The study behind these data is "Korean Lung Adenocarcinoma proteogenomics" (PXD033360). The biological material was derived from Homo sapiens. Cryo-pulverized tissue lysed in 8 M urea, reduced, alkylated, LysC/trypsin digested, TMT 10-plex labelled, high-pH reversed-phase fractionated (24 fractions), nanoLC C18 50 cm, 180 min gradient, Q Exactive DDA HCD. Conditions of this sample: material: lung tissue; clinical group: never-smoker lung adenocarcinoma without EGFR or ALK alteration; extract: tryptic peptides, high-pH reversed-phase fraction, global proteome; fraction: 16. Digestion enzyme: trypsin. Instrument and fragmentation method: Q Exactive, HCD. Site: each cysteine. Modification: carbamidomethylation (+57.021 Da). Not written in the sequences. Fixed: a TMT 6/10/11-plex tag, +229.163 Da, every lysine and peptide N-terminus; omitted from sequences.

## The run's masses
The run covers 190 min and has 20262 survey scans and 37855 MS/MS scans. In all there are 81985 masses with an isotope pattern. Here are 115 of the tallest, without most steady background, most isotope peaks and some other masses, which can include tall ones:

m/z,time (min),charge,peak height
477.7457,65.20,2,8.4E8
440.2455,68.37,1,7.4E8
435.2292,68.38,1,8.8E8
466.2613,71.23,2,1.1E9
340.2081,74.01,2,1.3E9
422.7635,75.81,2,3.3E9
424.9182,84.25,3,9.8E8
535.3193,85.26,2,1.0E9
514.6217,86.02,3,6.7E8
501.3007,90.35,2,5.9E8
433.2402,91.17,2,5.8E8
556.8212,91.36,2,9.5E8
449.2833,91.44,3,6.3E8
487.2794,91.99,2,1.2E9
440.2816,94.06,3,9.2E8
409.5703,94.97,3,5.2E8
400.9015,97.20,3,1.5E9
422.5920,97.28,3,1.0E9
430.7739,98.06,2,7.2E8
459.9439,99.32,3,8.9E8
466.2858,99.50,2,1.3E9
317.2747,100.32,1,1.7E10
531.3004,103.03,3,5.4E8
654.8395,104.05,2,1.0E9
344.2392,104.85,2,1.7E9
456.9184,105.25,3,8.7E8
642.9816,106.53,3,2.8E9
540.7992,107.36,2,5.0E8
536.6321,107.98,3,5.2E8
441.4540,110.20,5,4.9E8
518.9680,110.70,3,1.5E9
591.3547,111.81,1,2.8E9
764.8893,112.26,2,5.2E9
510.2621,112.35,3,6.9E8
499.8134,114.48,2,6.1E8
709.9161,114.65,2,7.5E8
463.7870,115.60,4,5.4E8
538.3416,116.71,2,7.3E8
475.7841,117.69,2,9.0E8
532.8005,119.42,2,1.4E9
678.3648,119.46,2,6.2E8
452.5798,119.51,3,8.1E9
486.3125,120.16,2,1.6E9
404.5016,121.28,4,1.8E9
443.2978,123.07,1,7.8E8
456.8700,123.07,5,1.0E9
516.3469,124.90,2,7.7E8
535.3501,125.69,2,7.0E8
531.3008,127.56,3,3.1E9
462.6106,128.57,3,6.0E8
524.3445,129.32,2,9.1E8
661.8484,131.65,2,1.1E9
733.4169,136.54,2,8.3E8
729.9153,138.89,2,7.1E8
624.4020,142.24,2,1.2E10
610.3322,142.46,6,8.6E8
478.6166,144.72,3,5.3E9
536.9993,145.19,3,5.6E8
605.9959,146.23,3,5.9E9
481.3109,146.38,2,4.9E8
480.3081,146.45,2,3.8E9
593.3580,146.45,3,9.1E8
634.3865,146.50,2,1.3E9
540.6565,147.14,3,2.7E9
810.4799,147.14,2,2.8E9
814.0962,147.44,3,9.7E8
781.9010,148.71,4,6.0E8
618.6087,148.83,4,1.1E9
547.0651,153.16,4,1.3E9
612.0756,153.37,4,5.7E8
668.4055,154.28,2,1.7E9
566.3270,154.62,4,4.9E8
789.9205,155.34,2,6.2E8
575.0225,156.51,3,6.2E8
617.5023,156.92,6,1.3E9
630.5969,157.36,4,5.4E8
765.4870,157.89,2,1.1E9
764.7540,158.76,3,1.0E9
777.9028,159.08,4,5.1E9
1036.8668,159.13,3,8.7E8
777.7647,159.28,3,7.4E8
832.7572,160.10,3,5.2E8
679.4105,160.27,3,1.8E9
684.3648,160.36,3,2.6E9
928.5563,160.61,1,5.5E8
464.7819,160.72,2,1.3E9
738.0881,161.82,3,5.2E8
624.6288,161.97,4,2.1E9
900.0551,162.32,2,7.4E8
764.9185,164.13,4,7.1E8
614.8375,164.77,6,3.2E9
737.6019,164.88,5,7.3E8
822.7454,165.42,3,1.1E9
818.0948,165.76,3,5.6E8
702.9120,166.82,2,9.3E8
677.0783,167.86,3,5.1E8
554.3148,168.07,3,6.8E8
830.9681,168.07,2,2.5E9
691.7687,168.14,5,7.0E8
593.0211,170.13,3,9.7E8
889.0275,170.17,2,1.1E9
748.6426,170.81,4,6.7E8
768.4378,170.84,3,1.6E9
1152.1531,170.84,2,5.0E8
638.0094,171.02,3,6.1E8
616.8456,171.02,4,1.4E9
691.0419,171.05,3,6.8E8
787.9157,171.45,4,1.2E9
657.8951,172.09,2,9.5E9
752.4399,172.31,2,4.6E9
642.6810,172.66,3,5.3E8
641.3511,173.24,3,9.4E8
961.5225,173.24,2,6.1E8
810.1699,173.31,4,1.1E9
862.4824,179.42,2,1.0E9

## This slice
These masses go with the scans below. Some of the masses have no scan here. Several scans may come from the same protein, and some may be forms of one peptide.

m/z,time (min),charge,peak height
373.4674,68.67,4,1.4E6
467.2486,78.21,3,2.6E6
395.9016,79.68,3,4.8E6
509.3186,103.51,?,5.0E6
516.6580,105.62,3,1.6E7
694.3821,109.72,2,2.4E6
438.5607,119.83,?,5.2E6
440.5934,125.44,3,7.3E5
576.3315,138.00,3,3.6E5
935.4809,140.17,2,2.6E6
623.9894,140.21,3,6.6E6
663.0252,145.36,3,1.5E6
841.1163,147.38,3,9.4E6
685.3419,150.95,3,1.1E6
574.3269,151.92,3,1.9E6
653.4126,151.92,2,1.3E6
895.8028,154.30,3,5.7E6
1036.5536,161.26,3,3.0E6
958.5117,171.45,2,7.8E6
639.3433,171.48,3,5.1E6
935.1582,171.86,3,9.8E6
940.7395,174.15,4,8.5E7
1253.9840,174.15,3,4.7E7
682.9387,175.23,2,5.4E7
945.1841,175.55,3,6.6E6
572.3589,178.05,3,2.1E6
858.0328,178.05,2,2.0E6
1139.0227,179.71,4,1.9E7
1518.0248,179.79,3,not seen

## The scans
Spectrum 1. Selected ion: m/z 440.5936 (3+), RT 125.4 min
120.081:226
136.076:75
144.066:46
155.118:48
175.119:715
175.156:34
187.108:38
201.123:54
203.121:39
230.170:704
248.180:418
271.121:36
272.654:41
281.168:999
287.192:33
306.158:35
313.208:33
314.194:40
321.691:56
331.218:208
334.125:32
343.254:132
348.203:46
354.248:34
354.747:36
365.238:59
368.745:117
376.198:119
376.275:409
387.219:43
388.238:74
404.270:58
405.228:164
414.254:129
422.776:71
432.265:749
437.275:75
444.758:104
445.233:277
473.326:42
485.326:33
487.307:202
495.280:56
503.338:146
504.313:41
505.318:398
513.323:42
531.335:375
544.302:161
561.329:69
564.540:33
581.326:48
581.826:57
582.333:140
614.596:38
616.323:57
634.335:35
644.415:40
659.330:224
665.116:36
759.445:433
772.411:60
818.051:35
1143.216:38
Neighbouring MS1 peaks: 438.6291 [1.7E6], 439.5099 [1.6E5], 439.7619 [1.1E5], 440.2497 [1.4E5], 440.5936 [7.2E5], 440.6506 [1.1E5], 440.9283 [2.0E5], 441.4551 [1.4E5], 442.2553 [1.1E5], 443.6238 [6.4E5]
Possible identities:
#1 TTVLDVMRR | 99%
Protein: Tubulin gamma-1 chain (TUBG1, P23258) (or a close relative)
Labelled peaks:
m/z 175.119: y1
m/z 201.123: int(TV)
m/z 230.170: cleaved tag
m/z 272.654: y4-NH3(2+)
m/z 281.168: y4(2+)
m/z 313.208: y2-H2O
m/z 314.194: y2-NH3
m/z 331.218: b1
m/z 387.219: int(VMR)
m/z 404.270: a2
m/z 414.254: b2-H2O
m/z 432.265: b2
m/z 444.758: y7(2+)
m/z 445.233: y3-NH3
m/z 495.280: y8(2+)
m/z 503.338: a3
m/z 513.323: b3-H2O
m/z 531.335: b3
m/z 544.302: y4-NH3
m/z 561.329: y4
m/z 644.415: b4
m/z 659.330: y5-NH3
m/z 759.445: b5
m/z 772.411: y6-NH3

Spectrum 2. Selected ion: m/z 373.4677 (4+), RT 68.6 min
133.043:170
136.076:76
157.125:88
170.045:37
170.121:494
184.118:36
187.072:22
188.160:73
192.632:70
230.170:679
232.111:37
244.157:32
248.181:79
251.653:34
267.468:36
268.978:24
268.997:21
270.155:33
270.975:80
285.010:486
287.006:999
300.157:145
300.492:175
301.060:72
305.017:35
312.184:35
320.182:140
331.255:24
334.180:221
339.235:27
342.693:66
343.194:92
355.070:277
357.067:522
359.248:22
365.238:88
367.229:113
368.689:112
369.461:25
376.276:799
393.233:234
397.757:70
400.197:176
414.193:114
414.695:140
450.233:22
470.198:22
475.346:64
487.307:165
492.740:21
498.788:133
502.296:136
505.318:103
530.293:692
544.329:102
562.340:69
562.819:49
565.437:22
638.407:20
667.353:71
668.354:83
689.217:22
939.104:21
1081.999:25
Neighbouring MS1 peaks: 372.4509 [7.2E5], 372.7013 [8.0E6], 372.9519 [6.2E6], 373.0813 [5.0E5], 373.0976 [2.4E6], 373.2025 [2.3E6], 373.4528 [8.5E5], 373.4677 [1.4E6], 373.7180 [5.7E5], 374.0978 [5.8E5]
Possible identities:
#1 HQSDRYVK | 95%
Protein: Large ribosomal subunit protein eL32 (RPL32, P62910)
Labelled peaks:
m/z 136.076: Imm-Y
m/z 184.118: b1(2+)
m/z 230.170: cleaved tag
m/z 339.235: a1
m/z 359.248: y1-NH3
m/z 367.229: b1
m/z 376.276: y1
m/z 397.757: y4(2+)
m/z 475.346: y2
m/z 498.788: y6(2+)
m/z 562.819: y7(2+)
m/z 638.407: y3

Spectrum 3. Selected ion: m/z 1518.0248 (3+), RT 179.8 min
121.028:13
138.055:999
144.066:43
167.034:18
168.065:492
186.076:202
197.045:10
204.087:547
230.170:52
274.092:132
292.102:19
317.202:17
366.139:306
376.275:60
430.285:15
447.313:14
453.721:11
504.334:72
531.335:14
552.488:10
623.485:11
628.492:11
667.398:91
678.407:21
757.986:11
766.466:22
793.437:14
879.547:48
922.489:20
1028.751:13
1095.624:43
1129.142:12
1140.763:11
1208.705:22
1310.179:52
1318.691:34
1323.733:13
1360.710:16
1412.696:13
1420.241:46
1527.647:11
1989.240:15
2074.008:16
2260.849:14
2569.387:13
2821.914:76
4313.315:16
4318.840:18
Possible identities:
#1 SLTFN(HexNAc4Hex5NeuAc1)ETYQDISELVYGAK as its M+2 isotope | 90%
Protein: Antithrombin-III (SERPINC1, P01008)
Labelled peaks:
m/z 138.055: oxonium HexNAc fragment
m/z 144.066: oxonium HexNAc fragment
m/z 168.065: oxonium HexNAc-2H2O
m/z 186.076: oxonium HexNAc-H2O
m/z 204.087: oxonium HexNAc
m/z 230.170: cleaved tag
m/z 274.092: oxonium NeuAc-H2O
m/z 292.102: oxonium NeuAc
m/z 317.202: b1
m/z 366.139: oxonium HexHexNAc
m/z 376.275: y1
m/z 430.285: b2
m/z 447.313: y2
m/z 504.334: y3
m/z 531.335: b3
m/z 667.398: y4
m/z 678.407: b4
m/z 766.466: y5
m/z 879.547: y6
m/z 1095.624: y8
m/z 1208.705: y9
m/z 1318.691: Y0(2+)
m/z 1323.733: y10
m/z 1420.241: Y1(2+)

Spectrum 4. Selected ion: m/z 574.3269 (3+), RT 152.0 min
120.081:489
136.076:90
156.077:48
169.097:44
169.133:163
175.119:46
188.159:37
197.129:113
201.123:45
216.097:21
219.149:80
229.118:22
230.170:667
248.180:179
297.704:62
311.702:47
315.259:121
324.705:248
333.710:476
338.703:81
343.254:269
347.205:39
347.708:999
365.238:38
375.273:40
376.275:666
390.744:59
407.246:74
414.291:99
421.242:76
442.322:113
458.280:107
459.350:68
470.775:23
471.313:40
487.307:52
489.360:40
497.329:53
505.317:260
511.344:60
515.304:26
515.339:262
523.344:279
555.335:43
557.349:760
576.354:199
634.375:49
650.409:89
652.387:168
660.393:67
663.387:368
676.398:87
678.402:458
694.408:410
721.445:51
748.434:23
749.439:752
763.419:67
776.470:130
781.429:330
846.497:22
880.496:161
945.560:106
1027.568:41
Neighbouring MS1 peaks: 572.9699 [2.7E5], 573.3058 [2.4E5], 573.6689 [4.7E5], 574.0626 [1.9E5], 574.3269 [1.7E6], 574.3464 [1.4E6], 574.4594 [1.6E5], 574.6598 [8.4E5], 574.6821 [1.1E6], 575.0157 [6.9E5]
Possible identities:
#1 LVS(fo)HFVEEFK | 90%
Protein: Heat shock 70 kDa protein 1-like (HSPA1L, P34931)
Labelled peaks:
m/z 120.081: Imm-F
m/z 201.123: int(VE-CO)
m/z 229.118: int(VE)
m/z 230.170: cleaved tag
m/z 315.259: a1
m/z 338.703: b4-H2O(2+)
m/z 343.254: b1
m/z 347.708: b4(2+)
m/z 376.275: y1
m/z 421.242: b5(2+)
m/z 442.322: b2
m/z 470.775: b6(2+)
m/z 523.344: y2
m/z 557.349: b3
m/z 634.375: y3-H2O
m/z 652.387: y3
m/z 676.398: b4-H2O
m/z 694.408: b4
m/z 763.419: y4-H2O
m/z 781.429: y4
m/z 880.496: y5
m/z 1027.568: y6

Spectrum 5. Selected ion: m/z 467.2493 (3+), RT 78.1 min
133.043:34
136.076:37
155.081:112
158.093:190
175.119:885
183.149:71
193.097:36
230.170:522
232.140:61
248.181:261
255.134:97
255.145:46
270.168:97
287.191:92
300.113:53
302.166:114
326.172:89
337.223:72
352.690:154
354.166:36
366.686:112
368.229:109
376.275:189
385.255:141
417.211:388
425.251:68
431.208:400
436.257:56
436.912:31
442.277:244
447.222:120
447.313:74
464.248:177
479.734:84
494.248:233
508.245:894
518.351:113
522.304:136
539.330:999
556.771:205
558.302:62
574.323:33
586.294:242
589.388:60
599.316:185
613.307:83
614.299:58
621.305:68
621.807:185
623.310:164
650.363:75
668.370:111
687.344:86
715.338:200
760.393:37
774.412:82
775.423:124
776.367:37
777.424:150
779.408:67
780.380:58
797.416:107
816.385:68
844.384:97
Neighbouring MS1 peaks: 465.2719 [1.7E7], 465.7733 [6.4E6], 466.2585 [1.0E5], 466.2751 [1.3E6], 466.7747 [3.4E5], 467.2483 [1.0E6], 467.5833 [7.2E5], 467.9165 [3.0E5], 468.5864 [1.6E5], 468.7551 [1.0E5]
Possible identities:
#1 GCREEPGPLR | 99%
Protein: Endonuclease III-like protein 1 (NTHL1, P78549)
Labelled peaks:
m/z 133.043: Imm-C(cam)
m/z 155.081: int(PG)
m/z 158.093: y1-NH3
m/z 175.119: y1
m/z 230.170: cleaved tag
m/z 270.168: y5(2+)
m/z 287.191: b1
m/z 302.166: b3(2+)
m/z 366.686: b4(2+)
m/z 368.229: y3-NH3
m/z 385.255: y3
m/z 425.251: y4-NH3
m/z 431.208: b5(2+)
m/z 442.277: y4
m/z 447.222: b2
m/z 479.734: b6(2+)
m/z 508.245: b7(2+)
m/z 522.304: y5-NH3
m/z 539.330: y5
m/z 556.771: b8(2+)
m/z 586.294: b3-NH3
m/z 613.307: b9(2+)
m/z 650.363: y6-H2O
m/z 668.370: y6
m/z 715.338: b4-NH3
m/z 779.408: y7-H2O
m/z 797.416: y7
m/z 844.384: b5-NH3

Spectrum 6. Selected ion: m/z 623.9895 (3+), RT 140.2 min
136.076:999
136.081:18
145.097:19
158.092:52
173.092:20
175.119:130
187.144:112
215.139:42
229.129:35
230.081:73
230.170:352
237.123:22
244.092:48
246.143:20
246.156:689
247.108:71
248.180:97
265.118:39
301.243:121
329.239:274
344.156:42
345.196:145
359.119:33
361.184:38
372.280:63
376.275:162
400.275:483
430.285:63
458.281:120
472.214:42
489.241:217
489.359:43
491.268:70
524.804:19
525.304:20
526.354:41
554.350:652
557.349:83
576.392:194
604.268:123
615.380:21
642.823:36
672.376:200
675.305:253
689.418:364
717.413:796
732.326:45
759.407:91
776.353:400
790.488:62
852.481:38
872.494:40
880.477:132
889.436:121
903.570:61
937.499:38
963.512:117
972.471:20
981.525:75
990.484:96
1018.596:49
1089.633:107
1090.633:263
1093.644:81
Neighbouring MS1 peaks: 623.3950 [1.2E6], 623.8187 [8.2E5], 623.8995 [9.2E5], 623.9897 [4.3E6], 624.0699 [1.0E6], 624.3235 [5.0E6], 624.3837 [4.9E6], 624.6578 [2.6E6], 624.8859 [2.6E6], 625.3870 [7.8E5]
Possible identities:
#1 VAPGYYTLTADQDAR | 99%
Protein: Integrin beta-4 (ITGB4, P16144)
Labelled peaks:
m/z 136.076: Imm-Y
m/z 145.097: int(TA-CO)
m/z 158.092: y1-NH3
m/z 173.092: int(TA)
m/z 175.119: y1
m/z 187.144: int(TL-CO)
m/z 215.139: int(TL)
m/z 229.129: y2-NH3
m/z 230.170: cleaved tag
m/z 237.123: int(YT-CO)
m/z 244.092: int(DQ)
m/z 246.156: y2
m/z 247.108: int(YT-H2O)
m/z 265.118: int(YT)
m/z 301.243: a1
m/z 329.239: b1
m/z 344.156: y3-NH3
m/z 359.119: int(DQD)
m/z 361.184: y3
m/z 372.280: a2
m/z 400.275: b2
m/z 472.214: y4-NH3
m/z 489.241: y4
m/z 526.354: a4
m/z 554.350: b4
m/z 604.268: y5
m/z 675.305: y6
m/z 689.418: a5
m/z 717.413: b5
m/z 776.353: y7
m/z 852.481: a6
m/z 880.477: b6
m/z 889.436: y8
m/z 963.512: b7-H2O
m/z 972.471: y9-H2O
m/z 981.525: b7
m/z 990.484: y9

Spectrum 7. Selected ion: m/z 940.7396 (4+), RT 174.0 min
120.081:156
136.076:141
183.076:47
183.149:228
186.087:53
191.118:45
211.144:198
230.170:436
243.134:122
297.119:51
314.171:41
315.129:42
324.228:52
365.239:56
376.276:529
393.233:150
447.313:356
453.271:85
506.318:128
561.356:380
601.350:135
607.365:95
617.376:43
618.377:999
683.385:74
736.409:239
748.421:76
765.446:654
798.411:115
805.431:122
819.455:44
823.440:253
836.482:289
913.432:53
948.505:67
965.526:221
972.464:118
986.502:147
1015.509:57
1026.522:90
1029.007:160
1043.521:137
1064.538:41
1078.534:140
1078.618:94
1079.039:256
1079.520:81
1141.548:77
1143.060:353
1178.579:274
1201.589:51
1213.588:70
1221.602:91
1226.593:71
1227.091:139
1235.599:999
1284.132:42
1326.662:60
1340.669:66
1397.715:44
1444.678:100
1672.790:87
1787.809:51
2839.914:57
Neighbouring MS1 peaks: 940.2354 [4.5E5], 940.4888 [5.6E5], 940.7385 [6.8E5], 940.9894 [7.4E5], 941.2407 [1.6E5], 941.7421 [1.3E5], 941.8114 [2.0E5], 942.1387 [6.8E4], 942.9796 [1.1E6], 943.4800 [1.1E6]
Possible identities:
#1 YLTESYGTGQDIDDRIVEANPLLEAFGNAK as its M+2 isotope | 99%
Protein: Unconventional myosin-VI (MYO6, Q9UM54)
Labelled peaks:
m/z 120.081: Imm-F
m/z 136.076: Imm-Y
m/z 183.149: int(PL-CO)
m/z 186.087: int(GQ)
m/z 211.144: int(PL)
m/z 230.170: cleaved tag
m/z 243.134: int(LE)
m/z 297.119: int(EAN-H2O)
m/z 314.171: int(LEA)
m/z 315.129: int(EAN)
m/z 324.228: int(PLL)
m/z 365.239: a1
m/z 376.276: y1
m/z 393.233: b1
m/z 447.313: y2
m/z 453.271: int(PLLE)
m/z 506.318: b2
m/z 561.356: y3
m/z 601.350: y4-NH3
m/z 607.365: b3
m/z 618.377: y4
m/z 736.409: b4
m/z 748.421: y5-NH3
m/z 765.446: y5
m/z 805.431: b5-H2O
m/z 819.455: y6-NH3
m/z 823.440: b5
m/z 836.482: y6
m/z 948.505: y7-NH3
m/z 965.526: y7
m/z 972.464: b15(2+)
m/z 986.502: b6
m/z 1029.007: b16(2+)
m/z 1043.521: b7
m/z 1078.534: b17(2+)
m/z 1078.618: y8
m/z 1079.039: b17(2+) isotope
m/z 1143.060: b18(2+)
m/z 1178.579: b19(2+)
m/z 1201.589: b9
m/z 1226.593: b20-H2O(2+)
m/z 1227.091: b20-NH3(2+)
m/z 1235.599: b20(2+)
m/z 1284.132: b21(2+)
m/z 1340.669: b22(2+)
m/z 1444.678: b11
m/z 1672.790: b13
m/z 1787.809: b14

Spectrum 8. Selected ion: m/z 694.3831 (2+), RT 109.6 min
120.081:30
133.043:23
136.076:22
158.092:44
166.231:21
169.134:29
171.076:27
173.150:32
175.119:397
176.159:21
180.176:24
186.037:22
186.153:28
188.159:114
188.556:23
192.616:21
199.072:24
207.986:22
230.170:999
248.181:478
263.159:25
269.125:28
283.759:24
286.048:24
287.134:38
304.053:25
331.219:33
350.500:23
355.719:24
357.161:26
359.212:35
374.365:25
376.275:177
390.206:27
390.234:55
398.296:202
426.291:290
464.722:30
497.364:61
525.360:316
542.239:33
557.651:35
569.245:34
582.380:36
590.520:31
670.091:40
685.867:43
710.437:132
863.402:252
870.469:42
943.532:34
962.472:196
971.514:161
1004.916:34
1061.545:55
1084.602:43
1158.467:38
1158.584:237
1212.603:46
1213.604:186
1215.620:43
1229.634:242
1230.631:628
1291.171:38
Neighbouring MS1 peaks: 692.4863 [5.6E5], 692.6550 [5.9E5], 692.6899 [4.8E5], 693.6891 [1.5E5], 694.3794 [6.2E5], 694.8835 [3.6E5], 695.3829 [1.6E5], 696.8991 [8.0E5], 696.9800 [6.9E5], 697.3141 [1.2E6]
Possible identities:
#1 PVVGQCTIER | 99%
Protein: Myoferlin (MYOF, Q9NZM1)
Labelled peaks:
m/z 133.043: Imm-C(cam)
m/z 158.092: y1-NH3
m/z 175.119: y1
m/z 230.170: cleaved tag
m/z 287.134: y2-NH3
m/z 398.296: a2
m/z 426.291: b2
m/z 497.364: a3
m/z 525.360: b3
m/z 582.380: b4
m/z 685.867: p-NH3(2+)
m/z 710.437: b5
m/z 863.402: y7
m/z 870.469: b6
m/z 962.472: y8
m/z 971.514: b7
m/z 1061.545: y9
m/z 1084.602: b8

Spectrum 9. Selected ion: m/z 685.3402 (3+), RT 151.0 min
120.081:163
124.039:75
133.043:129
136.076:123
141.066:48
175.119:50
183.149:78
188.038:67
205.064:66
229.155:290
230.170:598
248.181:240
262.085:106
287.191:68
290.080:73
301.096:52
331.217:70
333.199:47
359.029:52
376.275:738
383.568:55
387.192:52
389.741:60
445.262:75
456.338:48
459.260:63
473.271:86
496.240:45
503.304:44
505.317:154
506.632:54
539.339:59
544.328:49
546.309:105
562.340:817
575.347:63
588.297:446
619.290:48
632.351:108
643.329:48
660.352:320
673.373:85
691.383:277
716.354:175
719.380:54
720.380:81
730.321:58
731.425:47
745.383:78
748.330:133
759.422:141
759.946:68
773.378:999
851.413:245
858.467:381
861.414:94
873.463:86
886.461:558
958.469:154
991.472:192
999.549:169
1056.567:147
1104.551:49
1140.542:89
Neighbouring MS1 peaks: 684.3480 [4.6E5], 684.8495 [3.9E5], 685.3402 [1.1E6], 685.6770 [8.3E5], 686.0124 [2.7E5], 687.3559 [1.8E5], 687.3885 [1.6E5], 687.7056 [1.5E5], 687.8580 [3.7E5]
Possible identities:
#1 GWDQGLLGM(ox)CEGEK | 99%
Protein: Peptidyl-prolyl cis-trans isomerase FKBP2 (FKBP2, P26885)
Labelled peaks:
m/z 133.043: Imm-C(cam)
m/z 205.064: int(GM(ox))
m/z 230.170: cleaved tag
m/z 262.085: int(CE-CO)
m/z 287.191: b1
m/z 290.080: int(CE)
m/z 376.275: y1
m/z 473.271: b2
m/z 505.317: y2
m/z 544.328: y3-H2O
m/z 562.340: y3
m/z 588.297: b3
m/z 673.373: y4-H2O
m/z 691.383: y4
m/z 716.354: b4
m/z 745.383: a5
m/z 773.378: b5
m/z 851.413: y5
m/z 858.467: a6
m/z 886.461: b6
m/z 991.472: y7-CH4SO
m/z 999.549: b7
m/z 1056.567: b8
m/z 1104.551: y8-CH4SO

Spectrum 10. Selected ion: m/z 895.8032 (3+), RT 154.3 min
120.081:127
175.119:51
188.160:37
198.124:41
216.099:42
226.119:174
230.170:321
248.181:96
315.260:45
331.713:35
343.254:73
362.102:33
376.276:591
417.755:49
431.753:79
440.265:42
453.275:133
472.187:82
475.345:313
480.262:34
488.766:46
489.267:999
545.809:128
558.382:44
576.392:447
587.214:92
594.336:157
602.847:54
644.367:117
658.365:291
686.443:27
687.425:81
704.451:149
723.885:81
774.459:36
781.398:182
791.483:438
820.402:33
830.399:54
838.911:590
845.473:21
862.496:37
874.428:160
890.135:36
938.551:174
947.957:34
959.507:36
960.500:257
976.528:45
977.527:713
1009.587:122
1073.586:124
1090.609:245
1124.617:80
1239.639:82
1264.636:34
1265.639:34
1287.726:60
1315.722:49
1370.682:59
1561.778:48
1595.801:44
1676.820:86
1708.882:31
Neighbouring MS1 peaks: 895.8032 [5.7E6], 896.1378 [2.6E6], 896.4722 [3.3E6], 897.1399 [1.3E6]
Possible identities:
#1 IYRAEDIPQMDDAFSQTVK | 99%
Protein: Myoferlin (MYOF, Q9NZM1)
Labelled peaks:
m/z 120.081: Imm-F
m/z 198.124: int(PQ-CO)
m/z 216.099: int(SQ)
m/z 226.119: int(PQ)
m/z 230.170: cleaved tag
m/z 315.260: a1
m/z 331.713: b3(2+)
m/z 343.254: b1
m/z 362.102: int(MDD)
m/z 376.276: y1
m/z 431.753: b5(2+)
m/z 472.187: int(PQMD)
m/z 475.345: y2
m/z 480.262: b6-H2O(2+)
m/z 489.267: b6(2+)
m/z 545.809: b7(2+)
m/z 558.382: y3-H2O
m/z 576.392: y3
m/z 587.214: int(PQMDD)
m/z 594.336: b8(2+)
m/z 658.365: b9(2+)
m/z 686.443: y4-H2O
m/z 687.425: y4-NH3
m/z 704.451: y4
m/z 723.885: b10(2+)
m/z 774.459: y5-NH3
m/z 781.398: b11(2+)
m/z 791.483: y5
m/z 830.399: b12-NH3(2+)
m/z 838.911: b12(2+)
m/z 845.473: b5-NH3
m/z 862.496: b5
m/z 874.428: b13(2+)
m/z 890.135: p-NH3(3+)
m/z 938.551: y6
m/z 947.957: b14(2+)
m/z 959.507: b6-H2O
m/z 960.500: b6-NH3
m/z 977.527: b6
m/z 1009.587: y7
m/z 1073.586: b7-NH3
m/z 1090.609: b7
m/z 1124.617: y8
m/z 1239.639: y9
m/z 1287.726: a9
m/z 1315.722: b9
m/z 1370.682: y10
m/z 1561.778: b11
m/z 1595.801: y12
m/z 1676.820: b12
m/z 1708.882: y13

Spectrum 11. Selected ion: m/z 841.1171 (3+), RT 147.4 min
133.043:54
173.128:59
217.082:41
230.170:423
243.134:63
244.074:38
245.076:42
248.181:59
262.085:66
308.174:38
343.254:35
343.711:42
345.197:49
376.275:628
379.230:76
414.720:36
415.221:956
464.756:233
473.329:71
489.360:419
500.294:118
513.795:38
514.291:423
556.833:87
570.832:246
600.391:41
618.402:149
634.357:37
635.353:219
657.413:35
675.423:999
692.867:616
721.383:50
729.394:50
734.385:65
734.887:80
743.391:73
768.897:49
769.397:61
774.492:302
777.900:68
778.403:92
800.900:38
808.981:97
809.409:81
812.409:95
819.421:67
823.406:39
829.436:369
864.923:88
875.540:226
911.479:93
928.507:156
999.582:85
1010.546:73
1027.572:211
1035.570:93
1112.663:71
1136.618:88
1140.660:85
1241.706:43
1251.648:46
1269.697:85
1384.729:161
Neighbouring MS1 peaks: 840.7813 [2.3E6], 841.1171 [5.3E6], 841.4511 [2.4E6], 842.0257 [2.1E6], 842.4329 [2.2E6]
Possible identities:
#1 DRNVDVVLEDTCTVGEIK as its M+1 isotope | 99%
Protein: FAS-associated factor 1 (FAF1, Q9UNN5)
Labelled peaks:
m/z 133.043: Imm-C(cam)
m/z 217.082: int(DT)
m/z 230.170: cleaved tag
m/z 243.134: int(LE)
m/z 244.074: int(TC-H2O)
m/z 245.076: int(ED)
m/z 262.085: int(TC)
m/z 308.174: b3(2+)
m/z 345.197: b1
m/z 376.275: y1
m/z 415.221: b5(2+)
m/z 464.756: b6(2+)
m/z 489.360: y2
m/z 514.291: b7(2+)
m/z 570.832: b8(2+)
m/z 600.391: y3-H2O
m/z 618.402: y3
m/z 635.353: b9(2+)
m/z 657.413: y4-H2O
m/z 675.423: y4
m/z 692.867: b10(2+)
m/z 734.385: b11-H2O(2+)
m/z 734.887: b11-H2O(2+) isotope
m/z 743.391: b11(2+)
m/z 774.492: y5
m/z 812.409: b5-NH3
m/z 823.406: b12(2+)
m/z 829.436: b5
m/z 864.923: b13-H2O(2+)
m/z 875.540: y6
m/z 911.479: b6-NH3
m/z 928.507: b6
m/z 999.582: a7
m/z 1027.572: b7
m/z 1035.570: y7
m/z 1112.663: a8
m/z 1136.618: y8
m/z 1140.660: b8
m/z 1241.706: a9
m/z 1251.648: y9
m/z 1269.697: b9
m/z 1384.729: b10

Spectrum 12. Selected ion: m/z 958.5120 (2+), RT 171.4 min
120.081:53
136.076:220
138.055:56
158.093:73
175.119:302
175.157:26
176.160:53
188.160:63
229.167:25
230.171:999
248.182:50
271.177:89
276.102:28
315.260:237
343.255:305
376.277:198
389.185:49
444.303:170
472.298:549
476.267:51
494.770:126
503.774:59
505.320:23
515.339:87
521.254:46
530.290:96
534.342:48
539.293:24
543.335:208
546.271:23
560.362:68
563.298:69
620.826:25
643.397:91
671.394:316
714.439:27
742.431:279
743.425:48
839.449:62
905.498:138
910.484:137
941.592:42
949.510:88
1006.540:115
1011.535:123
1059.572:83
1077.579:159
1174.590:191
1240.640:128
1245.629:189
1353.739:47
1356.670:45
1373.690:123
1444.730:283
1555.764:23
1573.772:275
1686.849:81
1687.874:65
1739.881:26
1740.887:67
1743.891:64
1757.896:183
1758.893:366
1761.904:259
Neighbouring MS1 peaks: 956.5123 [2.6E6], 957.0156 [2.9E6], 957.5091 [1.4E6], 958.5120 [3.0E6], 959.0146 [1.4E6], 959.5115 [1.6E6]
Possible identities:
#1 LEAQAYTAYLSGMLR | 99%
Protein: Signal recognition particle subunit SRP68 (SRP68, Q9UHB9)
Labelled peaks:
m/z 136.076: Imm-Y
m/z 158.093: y1-NH3
m/z 175.119: y1
m/z 230.171: cleaved tag
m/z 271.177: y2-NH3
m/z 276.102: int(SGM)
m/z 315.260: a1
m/z 343.255: b1
m/z 389.185: int(LSGM)
m/z 444.303: a2
m/z 472.298: b2
m/z 476.267: y4
m/z 515.339: a3
m/z 543.335: b3
m/z 546.271: y5-NH3
m/z 563.298: y5
m/z 643.397: a4
m/z 671.394: b4
m/z 714.439: a5
m/z 742.431: b5
m/z 839.449: y7
m/z 905.498: b6
m/z 910.484: y8
m/z 949.510: p-H2O(2+)
m/z 1006.540: b7
m/z 1011.535: y9
m/z 1059.572: b8-H2O
m/z 1077.579: b8
m/z 1174.590: y10
m/z 1240.640: b9
m/z 1245.629: y11
m/z 1353.739: b10
m/z 1356.670: y12-NH3
m/z 1373.690: y12
m/z 1444.730: y13
m/z 1555.764: y14-H2O
m/z 1573.772: y14

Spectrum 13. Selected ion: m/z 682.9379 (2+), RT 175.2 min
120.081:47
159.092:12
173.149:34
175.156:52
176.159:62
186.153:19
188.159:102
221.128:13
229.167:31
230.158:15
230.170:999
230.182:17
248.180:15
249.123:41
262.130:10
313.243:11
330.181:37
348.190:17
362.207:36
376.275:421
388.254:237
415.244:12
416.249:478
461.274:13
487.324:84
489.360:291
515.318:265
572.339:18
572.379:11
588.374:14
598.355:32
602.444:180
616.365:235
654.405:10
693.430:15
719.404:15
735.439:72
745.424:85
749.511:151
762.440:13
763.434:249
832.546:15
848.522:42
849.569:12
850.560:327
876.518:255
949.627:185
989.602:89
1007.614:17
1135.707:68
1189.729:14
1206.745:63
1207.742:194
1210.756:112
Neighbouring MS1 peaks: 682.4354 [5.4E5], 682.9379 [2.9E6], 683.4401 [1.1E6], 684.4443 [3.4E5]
Possible identities:
#1 WVTFLLK | 99%
Protein: Myoferlin (MYOF, Q9NZM1)
Labelled peaks:
m/z 120.081: Imm-F
m/z 159.092: Imm-W
m/z 221.128: int(TF-CO)
m/z 230.170: cleaved tag
m/z 249.123: int(TF)
m/z 330.181: int(VTF-H2O)
m/z 348.190: int(VTF)
m/z 362.207: int(TFL)
m/z 376.275: y1
m/z 388.254: a1
m/z 416.249: b1
m/z 461.274: int(VTFL)
m/z 487.324: a2
m/z 489.360: y2
m/z 515.318: b2
m/z 588.374: a3
m/z 598.355: b3-H2O
m/z 602.444: y3
m/z 616.365: b3
m/z 735.439: a4
m/z 745.424: b4-H2O
m/z 749.511: y4
m/z 763.434: b4
m/z 832.546: y5-H2O
m/z 848.522: a5
m/z 850.560: y5
m/z 876.518: b5
m/z 949.627: y6
m/z 989.602: b6

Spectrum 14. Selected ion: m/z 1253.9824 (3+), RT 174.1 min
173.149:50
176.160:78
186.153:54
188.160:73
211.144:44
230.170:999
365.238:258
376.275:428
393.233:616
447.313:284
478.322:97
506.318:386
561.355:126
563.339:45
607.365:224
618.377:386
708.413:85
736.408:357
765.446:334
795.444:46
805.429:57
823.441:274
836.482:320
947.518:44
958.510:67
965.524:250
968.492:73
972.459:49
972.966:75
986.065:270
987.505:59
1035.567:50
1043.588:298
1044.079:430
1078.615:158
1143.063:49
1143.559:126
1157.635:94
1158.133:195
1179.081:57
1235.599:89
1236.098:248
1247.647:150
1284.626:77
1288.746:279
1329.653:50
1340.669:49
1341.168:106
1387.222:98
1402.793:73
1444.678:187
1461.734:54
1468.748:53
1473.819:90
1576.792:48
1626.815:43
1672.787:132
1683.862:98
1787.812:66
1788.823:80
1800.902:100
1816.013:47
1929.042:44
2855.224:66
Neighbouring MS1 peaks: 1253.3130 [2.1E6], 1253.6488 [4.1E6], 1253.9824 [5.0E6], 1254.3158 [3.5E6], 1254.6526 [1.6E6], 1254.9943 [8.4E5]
Possible identities:
#1 YLTESYGTGQDIDDRIVEANPLLEAFGNAK as its M+2 isotope | 99%
Protein: Unconventional myosin-VI (MYO6, Q9UM54)
Labelled peaks:
m/z 211.144: int(PL)
m/z 230.170: cleaved tag
m/z 365.238: a1
m/z 376.275: y1
m/z 393.233: b1
m/z 447.313: y2
m/z 478.322: a2
m/z 506.318: b2
m/z 561.355: y3
m/z 607.365: b3
m/z 618.377: y4
m/z 708.413: a4
m/z 736.408: b4
m/z 765.446: y5
m/z 795.444: a5
m/z 805.429: b5-H2O
m/z 823.441: b5
m/z 836.482: y6
m/z 947.518: y7-H2O
m/z 965.524: y7
m/z 968.492: b6-H2O
m/z 972.459: b15(2+)
m/z 972.966: b15(2+) isotope
m/z 986.065: y16(2+)
m/z 1043.588: y17(2+)
m/z 1078.615: y8
m/z 1143.063: b18(2+)
m/z 1143.559: b18(2+) isotope
m/z 1157.635: y19(2+)
m/z 1158.133: y19(2+) isotope
m/z 1235.599: b20(2+)
m/z 1236.098: b20(2+) isotope
m/z 1247.647: p-NH3(3+)
m/z 1288.746: y10
m/z 1329.653: b10
m/z 1340.669: b22(2+)
m/z 1341.168: b22(2+) isotope
m/z 1402.793: y11
m/z 1444.678: b11
m/z 1461.734: b24(2+)
m/z 1473.819: y12
m/z 1626.815: y28(2+)
m/z 1672.787: b13
m/z 1787.812: b14
m/z 1788.823: b14 isotope

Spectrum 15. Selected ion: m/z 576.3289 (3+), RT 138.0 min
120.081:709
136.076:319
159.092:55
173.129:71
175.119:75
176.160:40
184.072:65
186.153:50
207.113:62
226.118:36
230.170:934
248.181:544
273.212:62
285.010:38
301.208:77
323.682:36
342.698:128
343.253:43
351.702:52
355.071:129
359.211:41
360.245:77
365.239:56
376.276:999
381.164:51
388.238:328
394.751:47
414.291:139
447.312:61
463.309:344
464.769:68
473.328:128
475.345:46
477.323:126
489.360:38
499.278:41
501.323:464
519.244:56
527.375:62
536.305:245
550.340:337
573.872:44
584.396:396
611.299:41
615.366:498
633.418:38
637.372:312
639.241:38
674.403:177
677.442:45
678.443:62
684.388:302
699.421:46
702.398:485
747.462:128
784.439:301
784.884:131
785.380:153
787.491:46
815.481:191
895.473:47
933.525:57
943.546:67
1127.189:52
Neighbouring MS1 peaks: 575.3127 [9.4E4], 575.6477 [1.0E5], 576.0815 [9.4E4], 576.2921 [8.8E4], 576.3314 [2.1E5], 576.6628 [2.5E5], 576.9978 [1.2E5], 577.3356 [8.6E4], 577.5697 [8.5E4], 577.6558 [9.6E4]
Possible identities:
#1 SAINSLQFSSSK | 99%
Protein: Cell cycle checkpoint protein RAD17 (RAD17, O75943)
Labelled peaks:
m/z 120.081: Imm-F
m/z 230.170: cleaved tag
m/z 360.245: a2
m/z 376.276: y1
m/z 388.238: b2
m/z 463.309: y2
m/z 473.328: a3
m/z 501.323: b3
m/z 550.340: y3
m/z 615.366: b4
m/z 637.372: y4
m/z 674.403: a5
m/z 684.388: b5-H2O
m/z 702.398: b5
m/z 784.439: y5
m/z 787.491: a6
m/z 815.481: b6
m/z 895.473: y6-NH3
m/z 943.546: b7

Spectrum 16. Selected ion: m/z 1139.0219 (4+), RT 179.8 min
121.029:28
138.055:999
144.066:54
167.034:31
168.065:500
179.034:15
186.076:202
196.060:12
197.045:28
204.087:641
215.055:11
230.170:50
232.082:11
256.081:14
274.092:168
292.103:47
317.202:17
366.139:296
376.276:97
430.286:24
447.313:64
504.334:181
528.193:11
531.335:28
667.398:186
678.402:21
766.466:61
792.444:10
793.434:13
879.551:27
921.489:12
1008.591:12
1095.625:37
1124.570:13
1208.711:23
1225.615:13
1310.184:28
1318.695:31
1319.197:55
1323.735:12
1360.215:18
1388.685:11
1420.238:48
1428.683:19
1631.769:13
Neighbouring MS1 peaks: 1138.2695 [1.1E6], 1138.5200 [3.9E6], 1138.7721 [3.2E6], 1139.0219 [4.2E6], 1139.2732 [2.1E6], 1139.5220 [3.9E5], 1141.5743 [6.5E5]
Possible identities:
#1 SLTFNETYQDISELVYGAK plus an N-glycan near 1915 Da; its composition is open, taking the precursor as the M+2 isotope peak | 90%
Protein: Antithrombin-III (SERPINC1, P01008)
Labelled peaks:
m/z 138.055: oxonium HexNAc fragment
m/z 144.066: oxonium HexNAc fragment
m/z 168.065: oxonium HexNAc-2H2O
m/z 186.076: oxonium HexNAc-H2O
m/z 204.087: oxonium HexNAc
m/z 230.170: cleaved tag
m/z 317.202: b1
m/z 366.139: oxonium HexHexNAc
m/z 376.276: y1
m/z 430.286: b2
m/z 447.313: y2
m/z 504.334: y3
m/z 528.193: oxonium Hex2HexNAc
m/z 531.335: b3
m/z 667.398: y4
m/z 678.402: b4
m/z 766.466: y5
m/z 792.444: b5
m/z 879.551: y6
m/z 921.489: b6
m/z 1008.591: y7
m/z 1095.625: y8
m/z 1208.711: y9
m/z 1318.695: Y0(2+)
m/z 1319.197: Y0(2+) isotope
m/z 1323.735: y10
m/z 1420.238: Y1(2+)
m/z 1428.683: b10

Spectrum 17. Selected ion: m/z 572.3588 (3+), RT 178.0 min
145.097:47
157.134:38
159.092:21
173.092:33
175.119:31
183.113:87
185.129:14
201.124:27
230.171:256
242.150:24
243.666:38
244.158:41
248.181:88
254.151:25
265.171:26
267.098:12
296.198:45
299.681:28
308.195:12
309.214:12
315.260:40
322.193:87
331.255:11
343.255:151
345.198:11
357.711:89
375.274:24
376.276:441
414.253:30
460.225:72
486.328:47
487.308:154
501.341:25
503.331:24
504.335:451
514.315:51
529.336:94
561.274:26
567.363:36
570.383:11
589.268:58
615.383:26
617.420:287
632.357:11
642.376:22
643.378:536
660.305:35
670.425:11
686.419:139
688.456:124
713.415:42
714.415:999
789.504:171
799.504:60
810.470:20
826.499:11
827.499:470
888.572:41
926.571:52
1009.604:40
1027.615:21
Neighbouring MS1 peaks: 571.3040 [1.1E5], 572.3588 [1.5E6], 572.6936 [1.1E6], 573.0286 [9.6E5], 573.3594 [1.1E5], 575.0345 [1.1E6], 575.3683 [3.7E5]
Possible identities:
#1 IWNALVTALQK | 99%
Protein: HEAT repeat-containing protein 6 (HEATR6, Q6AI08)
Labelled peaks:
m/z 145.097: int(TA-CO)
m/z 157.134: int(AL-CO)
m/z 159.092: Imm-W
m/z 173.092: int(TA)
m/z 183.113: int(VT-H2O)
m/z 185.129: int(AL)
m/z 201.124: int(VT)
m/z 230.171: cleaved tag
m/z 242.150: int(LQ)
m/z 244.158: y2-NH3(2+)
m/z 309.214: y3(2+)
m/z 315.260: a1
m/z 343.255: b1
m/z 376.276: y1
m/z 486.328: y2-H2O
m/z 487.308: y2-NH3
m/z 501.341: a2
m/z 504.335: y2
m/z 529.336: b2
m/z 615.383: a3
m/z 617.420: y3
m/z 643.378: b3
m/z 686.419: a4
m/z 688.456: y4
m/z 714.415: b4
m/z 789.504: y5
m/z 799.504: a5
m/z 810.470: b5-NH3
m/z 827.499: b5
m/z 888.572: y6
m/z 926.571: b6
m/z 1009.604: b7-H2O
m/z 1027.615: b7

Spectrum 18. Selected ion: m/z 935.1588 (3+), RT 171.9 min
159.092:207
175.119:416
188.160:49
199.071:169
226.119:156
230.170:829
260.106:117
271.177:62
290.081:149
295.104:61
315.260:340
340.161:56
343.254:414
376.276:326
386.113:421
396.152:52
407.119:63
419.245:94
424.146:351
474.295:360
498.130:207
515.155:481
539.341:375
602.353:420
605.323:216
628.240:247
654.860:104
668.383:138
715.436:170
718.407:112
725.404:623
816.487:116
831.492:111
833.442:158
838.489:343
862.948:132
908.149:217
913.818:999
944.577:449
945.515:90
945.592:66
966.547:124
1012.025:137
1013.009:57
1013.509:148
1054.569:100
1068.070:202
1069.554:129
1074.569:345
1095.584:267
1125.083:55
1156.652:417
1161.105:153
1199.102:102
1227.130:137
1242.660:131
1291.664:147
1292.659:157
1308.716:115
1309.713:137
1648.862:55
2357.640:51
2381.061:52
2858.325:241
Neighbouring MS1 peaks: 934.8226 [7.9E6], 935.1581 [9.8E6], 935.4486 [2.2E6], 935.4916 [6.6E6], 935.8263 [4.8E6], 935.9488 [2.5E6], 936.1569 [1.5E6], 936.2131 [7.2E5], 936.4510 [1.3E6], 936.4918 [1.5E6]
Possible identities:
#1 LMQLTEEPQNSM(ox)PDIIIWMIR | 90%
Protein: Myoferlin (MYOF, Q9NZM1)
Labelled peaks:
m/z 159.092: Imm-W
m/z 175.119: y1
m/z 230.170: cleaved tag
m/z 271.177: y2-NH3
m/z 315.260: a1
m/z 340.161: int(PQN)
m/z 343.254: b1
m/z 419.245: y3
m/z 474.295: b2
m/z 602.353: b3
m/z 605.323: y4
m/z 715.436: b4
m/z 718.407: y5
m/z 816.487: b5
m/z 831.492: y6
m/z 913.818: p-CH4SO(3+)
m/z 944.577: y7
m/z 1074.569: b7
m/z 1156.652: y9

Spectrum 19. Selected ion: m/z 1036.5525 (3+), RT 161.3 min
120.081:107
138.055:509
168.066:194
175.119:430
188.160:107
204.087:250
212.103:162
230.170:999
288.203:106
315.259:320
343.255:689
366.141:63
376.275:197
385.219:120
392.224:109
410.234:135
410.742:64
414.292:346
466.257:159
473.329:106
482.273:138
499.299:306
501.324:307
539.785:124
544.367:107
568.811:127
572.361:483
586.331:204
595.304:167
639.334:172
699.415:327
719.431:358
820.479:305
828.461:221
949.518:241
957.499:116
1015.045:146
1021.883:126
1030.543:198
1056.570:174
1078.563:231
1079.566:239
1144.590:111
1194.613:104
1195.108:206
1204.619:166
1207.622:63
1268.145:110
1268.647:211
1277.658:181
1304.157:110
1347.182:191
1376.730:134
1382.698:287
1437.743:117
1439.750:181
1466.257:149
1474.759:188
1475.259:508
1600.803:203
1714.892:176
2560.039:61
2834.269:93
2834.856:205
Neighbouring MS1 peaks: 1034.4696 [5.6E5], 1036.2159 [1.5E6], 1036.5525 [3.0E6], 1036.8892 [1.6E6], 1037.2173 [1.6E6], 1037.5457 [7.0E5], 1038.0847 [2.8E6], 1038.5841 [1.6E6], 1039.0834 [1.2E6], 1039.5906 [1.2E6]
Possible identities:
#1 LASAFTEEQAVLYNQRVEEISPNIR as its M+1 isotope | 99%
Protein: Signal recognition particle subunit SRP68 (SRP68, Q9UHB9)
Labelled peaks:
m/z 120.081: Imm-F
m/z 175.119: y1
m/z 212.103: int(PN)
m/z 230.170: cleaved tag
m/z 288.203: y2
m/z 315.259: a1
m/z 343.255: b1
m/z 385.219: y3-NH3
m/z 414.292: b2
m/z 473.329: a3
m/z 482.273: y4-NH3
m/z 499.299: y4
m/z 501.324: b3
m/z 544.367: a4
m/z 572.361: b4
m/z 586.331: y5
m/z 699.415: y6
m/z 719.431: b5
m/z 820.479: b6
m/z 828.461: y7
m/z 949.518: b7
m/z 957.499: y8
m/z 1015.045: y17(2+)
m/z 1030.543: p-NH3(3+)
m/z 1056.570: y9
m/z 1078.563: b8
m/z 1079.566: y18(2+)
m/z 1194.613: y20(2+)
m/z 1195.108: y20(2+) isotope
m/z 1204.619: b19(2+)
m/z 1268.145: y21(2+)
m/z 1268.647: y21(2+) isotope
m/z 1277.658: b10
m/z 1347.182: y23(2+)
m/z 1376.730: b11
m/z 1382.698: y24(2+)
m/z 1437.743: y12-NH3
m/z 1600.803: y13-NH3

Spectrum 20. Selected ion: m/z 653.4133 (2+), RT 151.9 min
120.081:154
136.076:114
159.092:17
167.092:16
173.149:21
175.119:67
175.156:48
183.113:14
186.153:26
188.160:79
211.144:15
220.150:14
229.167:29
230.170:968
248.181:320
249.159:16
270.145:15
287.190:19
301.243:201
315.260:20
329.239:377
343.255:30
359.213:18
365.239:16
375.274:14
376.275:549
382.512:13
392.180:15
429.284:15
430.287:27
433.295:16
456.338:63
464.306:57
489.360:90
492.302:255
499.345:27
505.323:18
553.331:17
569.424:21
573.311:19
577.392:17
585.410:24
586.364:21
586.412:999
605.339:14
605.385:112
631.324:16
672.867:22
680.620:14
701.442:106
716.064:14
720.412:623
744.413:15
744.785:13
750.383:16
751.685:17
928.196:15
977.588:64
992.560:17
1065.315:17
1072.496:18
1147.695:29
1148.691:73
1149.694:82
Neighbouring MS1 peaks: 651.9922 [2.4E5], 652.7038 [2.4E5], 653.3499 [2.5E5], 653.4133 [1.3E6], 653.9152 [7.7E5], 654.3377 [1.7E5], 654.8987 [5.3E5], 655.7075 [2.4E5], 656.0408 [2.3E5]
Possible identities:
#1 VYIDPLK | 99%
Protein: Procollagen-lysine,2-oxoglutarate 5-dioxygenase 2 (PLOD2, O00469)
Labelled peaks:
m/z 136.076: Imm-Y
m/z 211.144: int(PL)
m/z 230.170: cleaved tag
m/z 301.243: a1
m/z 329.239: b1
m/z 376.275: y1
m/z 392.180: int(YID)
m/z 464.306: a2
m/z 489.360: y2
m/z 492.302: b2
m/z 577.392: a3
m/z 586.412: y3
m/z 605.385: b3
m/z 701.442: y4
m/z 720.412: b4
m/z 977.588: y6

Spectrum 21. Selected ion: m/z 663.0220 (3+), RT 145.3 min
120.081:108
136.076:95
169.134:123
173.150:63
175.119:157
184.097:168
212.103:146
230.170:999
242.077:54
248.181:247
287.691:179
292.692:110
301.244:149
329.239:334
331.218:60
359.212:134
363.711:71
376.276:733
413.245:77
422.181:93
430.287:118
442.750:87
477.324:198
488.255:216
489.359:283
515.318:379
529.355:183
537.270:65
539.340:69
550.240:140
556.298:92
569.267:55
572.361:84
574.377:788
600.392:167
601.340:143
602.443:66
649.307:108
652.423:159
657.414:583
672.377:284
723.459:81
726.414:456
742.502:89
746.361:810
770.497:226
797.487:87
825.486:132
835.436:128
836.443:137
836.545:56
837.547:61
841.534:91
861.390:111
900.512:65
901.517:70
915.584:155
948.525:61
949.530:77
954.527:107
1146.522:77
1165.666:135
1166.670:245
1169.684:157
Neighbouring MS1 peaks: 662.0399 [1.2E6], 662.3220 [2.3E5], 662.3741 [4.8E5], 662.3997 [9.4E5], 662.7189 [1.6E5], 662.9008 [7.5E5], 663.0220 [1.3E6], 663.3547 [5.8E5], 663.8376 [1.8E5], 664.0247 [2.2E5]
Possible identities:
#1 VWPNVEADGSEPTK | 99%
Protein: Phosphatidylinositol 3-kinase catalytic subunit type 3 (PIK3C3, Q8NEB9)
Labelled peaks:
m/z 230.170: cleaved tag
m/z 287.691: y3(2+)
m/z 301.244: a1
m/z 329.239: b1
m/z 376.276: y1
m/z 477.324: y2
m/z 515.318: b2
m/z 574.377: y3
m/z 726.414: b4
m/z 797.487: a5
m/z 825.486: b5
m/z 954.527: b6

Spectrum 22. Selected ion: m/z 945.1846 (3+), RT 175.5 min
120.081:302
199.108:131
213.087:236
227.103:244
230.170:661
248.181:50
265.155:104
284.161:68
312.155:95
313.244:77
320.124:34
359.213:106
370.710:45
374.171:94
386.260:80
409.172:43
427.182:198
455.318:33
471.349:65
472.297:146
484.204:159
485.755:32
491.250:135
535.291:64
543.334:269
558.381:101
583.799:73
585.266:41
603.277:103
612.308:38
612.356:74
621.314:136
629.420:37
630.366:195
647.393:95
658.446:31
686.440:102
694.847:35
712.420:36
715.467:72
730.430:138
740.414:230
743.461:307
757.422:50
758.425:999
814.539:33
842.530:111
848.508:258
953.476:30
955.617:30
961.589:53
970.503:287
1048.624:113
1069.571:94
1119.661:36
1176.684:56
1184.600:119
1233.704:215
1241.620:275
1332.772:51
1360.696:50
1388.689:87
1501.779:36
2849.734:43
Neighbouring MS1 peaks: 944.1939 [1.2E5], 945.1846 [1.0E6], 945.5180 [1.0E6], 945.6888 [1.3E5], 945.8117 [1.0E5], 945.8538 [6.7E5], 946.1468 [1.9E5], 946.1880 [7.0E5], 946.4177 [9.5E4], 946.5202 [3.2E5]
Possible identities:
#1 ELASQPDVDGFLVGGASLKPEFV | 99%
Protein: Triosephosphate isomerase (TPI1, P60174)
Labelled peaks:
m/z 120.081: Imm-F
m/z 199.108: int(PE-CO)
m/z 213.087: int(PD)
m/z 227.103: int(PE)
m/z 230.170: cleaved tag
m/z 265.155: y2
m/z 312.155: int(PDV)
m/z 320.124: int(DGF)
m/z 359.213: b1
m/z 374.171: int(PEF)
m/z 427.182: int(PDVD)
m/z 455.318: int(KP)
m/z 471.349: int(LK)
m/z 472.297: b2
m/z 484.204: int(PDVDG)
m/z 491.250: y4
m/z 543.334: b3
m/z 558.381: int(SLK)
m/z 612.356: b4-H2O
m/z 629.420: int(ASLK)
m/z 630.366: b4
m/z 730.430: a5
m/z 740.414: b5-H2O
m/z 758.425: b5
m/z 848.508: y5
m/z 953.476: b7-NH3
m/z 961.589: y6
m/z 970.503: b7
m/z 1048.624: y7
m/z 1069.571: b8
m/z 1119.661: y8
m/z 1176.684: y9
m/z 1184.600: b9
m/z 1233.704: y10
m/z 1241.620: b10
m/z 1332.772: y11
m/z 1360.696: a11
m/z 1388.689: b11
m/z 1501.779: b12

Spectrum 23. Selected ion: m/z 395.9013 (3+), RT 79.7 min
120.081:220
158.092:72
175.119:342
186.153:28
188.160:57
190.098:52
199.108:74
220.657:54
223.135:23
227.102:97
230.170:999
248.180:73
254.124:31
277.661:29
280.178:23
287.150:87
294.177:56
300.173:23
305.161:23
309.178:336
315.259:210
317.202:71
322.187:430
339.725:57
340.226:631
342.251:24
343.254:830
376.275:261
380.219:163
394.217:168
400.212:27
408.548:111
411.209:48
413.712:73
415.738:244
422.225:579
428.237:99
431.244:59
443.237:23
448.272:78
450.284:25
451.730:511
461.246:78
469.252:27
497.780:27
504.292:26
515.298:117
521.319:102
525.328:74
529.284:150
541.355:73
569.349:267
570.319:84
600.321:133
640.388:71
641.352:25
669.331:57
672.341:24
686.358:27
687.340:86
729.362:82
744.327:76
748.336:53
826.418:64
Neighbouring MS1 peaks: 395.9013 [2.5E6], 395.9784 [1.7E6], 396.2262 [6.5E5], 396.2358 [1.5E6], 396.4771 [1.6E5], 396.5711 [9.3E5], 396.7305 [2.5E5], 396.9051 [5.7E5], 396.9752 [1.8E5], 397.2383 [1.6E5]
Possible identities:
#1 IPEATNRR | 99%
Protein: Antithrombin-III (SERPINC1, P01008)
Labelled peaks:
m/z 158.092: y1-NH3
m/z 175.119: y1
m/z 223.135: y3(2+)
m/z 230.170: cleaved tag
m/z 300.173: y5-H2O(2+)
m/z 309.178: y5(2+)
m/z 315.259: a1
m/z 343.254: b1
m/z 413.712: y7-NH3(2+)
m/z 422.225: y7(2+)
m/z 428.237: y3-NH3
m/z 443.237: int(ATNR)
m/z 497.780: b7-NH3(2+)
m/z 529.284: y4-NH3
m/z 541.355: a3
m/z 569.349: b3
m/z 600.321: y5-NH3
m/z 640.388: b4
m/z 669.331: int(PEATNR)
m/z 729.362: y6-NH3
m/z 826.418: y7-NH3

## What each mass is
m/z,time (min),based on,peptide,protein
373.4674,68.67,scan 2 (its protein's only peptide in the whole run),HQSDRYVK,RPL32 (rests on one peptide)
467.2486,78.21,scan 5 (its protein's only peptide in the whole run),GCREEPGPLR,NTHL1 (rests on one peptide)
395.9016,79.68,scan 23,IPEATNRR,SERPINC1
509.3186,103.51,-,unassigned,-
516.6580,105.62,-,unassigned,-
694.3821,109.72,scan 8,PVVGQCTIER,MYOF
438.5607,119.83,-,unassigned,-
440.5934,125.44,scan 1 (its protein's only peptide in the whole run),TTVLDVMRR,TUBG1 (or a close relative) (rests on one peptide)
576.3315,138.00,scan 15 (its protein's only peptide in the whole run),SAINSLQFSSSK,RAD17 (rests on one peptide)
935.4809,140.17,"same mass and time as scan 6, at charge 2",VAPGYYTLTADQDAR,ITGB4
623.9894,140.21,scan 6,VAPGYYTLTADQDAR,ITGB4
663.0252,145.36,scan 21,VWPNVEADGSEPTK,PIK3C3
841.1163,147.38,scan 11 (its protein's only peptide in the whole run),DRNVDVVLEDTCTVGEIK as its M+1 isotope,FAF1 (rests on one peptide)
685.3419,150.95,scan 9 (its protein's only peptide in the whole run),GWDQGLLGM(ox)CEGEK,FKBP2 (rests on one peptide)
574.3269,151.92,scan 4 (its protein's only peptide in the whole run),LVS(fo)HFVEEFK,HSPA1L (rests on one peptide)
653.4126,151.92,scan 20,VYIDPLK,PLOD2
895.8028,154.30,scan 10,IYRAEDIPQMDDAFSQTVK,MYOF
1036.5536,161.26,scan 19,LASAFTEEQAVLYNQRVEEISPNIR as its M+1 isotope,SRP68
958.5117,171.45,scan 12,LEAQAYTAYLSGMLR,SRP68
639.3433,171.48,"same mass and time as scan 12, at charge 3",LEAQAYTAYLSGMLR,SRP68
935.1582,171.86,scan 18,LMQLTEEPQNSM(ox)PDIIIWMIR,MYOF
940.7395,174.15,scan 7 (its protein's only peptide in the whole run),YLTESYGTGQDIDDRIVEANPLLEAFGNAK as its M+2 isotope,MYO6 (rests on one peptide)
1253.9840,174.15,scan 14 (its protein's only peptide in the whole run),YLTESYGTGQDIDDRIVEANPLLEAFGNAK as its M+2 isotope,MYO6 (rests on one peptide)
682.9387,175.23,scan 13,WVTFLLK,MYOF
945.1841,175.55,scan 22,ELASQPDVDGFLVGGASLKPEFV,TPI1
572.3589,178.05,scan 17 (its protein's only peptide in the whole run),IWNALVTALQK,HEATR6 (rests on one peptide)
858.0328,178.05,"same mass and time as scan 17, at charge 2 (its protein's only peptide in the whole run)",IWNALVTALQK,HEATR6 (rests on one peptide)
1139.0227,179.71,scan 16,"SLTFNETYQDISELVYGAK with an N-glycan of about 1915 Da, composition not settled, taking the precursor as the M+2 isotope peak",SERPINC1
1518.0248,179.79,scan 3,SLTFN(HexNAc4Hex5NeuAc1)ETYQDISELVYGAK as its M+2 isotope,SERPINC1

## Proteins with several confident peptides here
- Scans 3, 16 and 23: 2 peptides of Antithrombin-III (SERPINC1, P01008). These scans cover residues 72-79 and 183-201 of its 464 residues.
- Scans 8, 10, 13 and 18: 4 peptides of Myoferlin (MYOF, Q9NZM1). These scans cover residues 357-382, 761-781 and 1387-1396 of its 2061 residues.
- Scans 12 and 19: 2 peptides of Signal recognition particle subunit SRP68 (SRP68, Q9UHB9). These scans cover residues 184-198 and 221-245 of its 627 residues.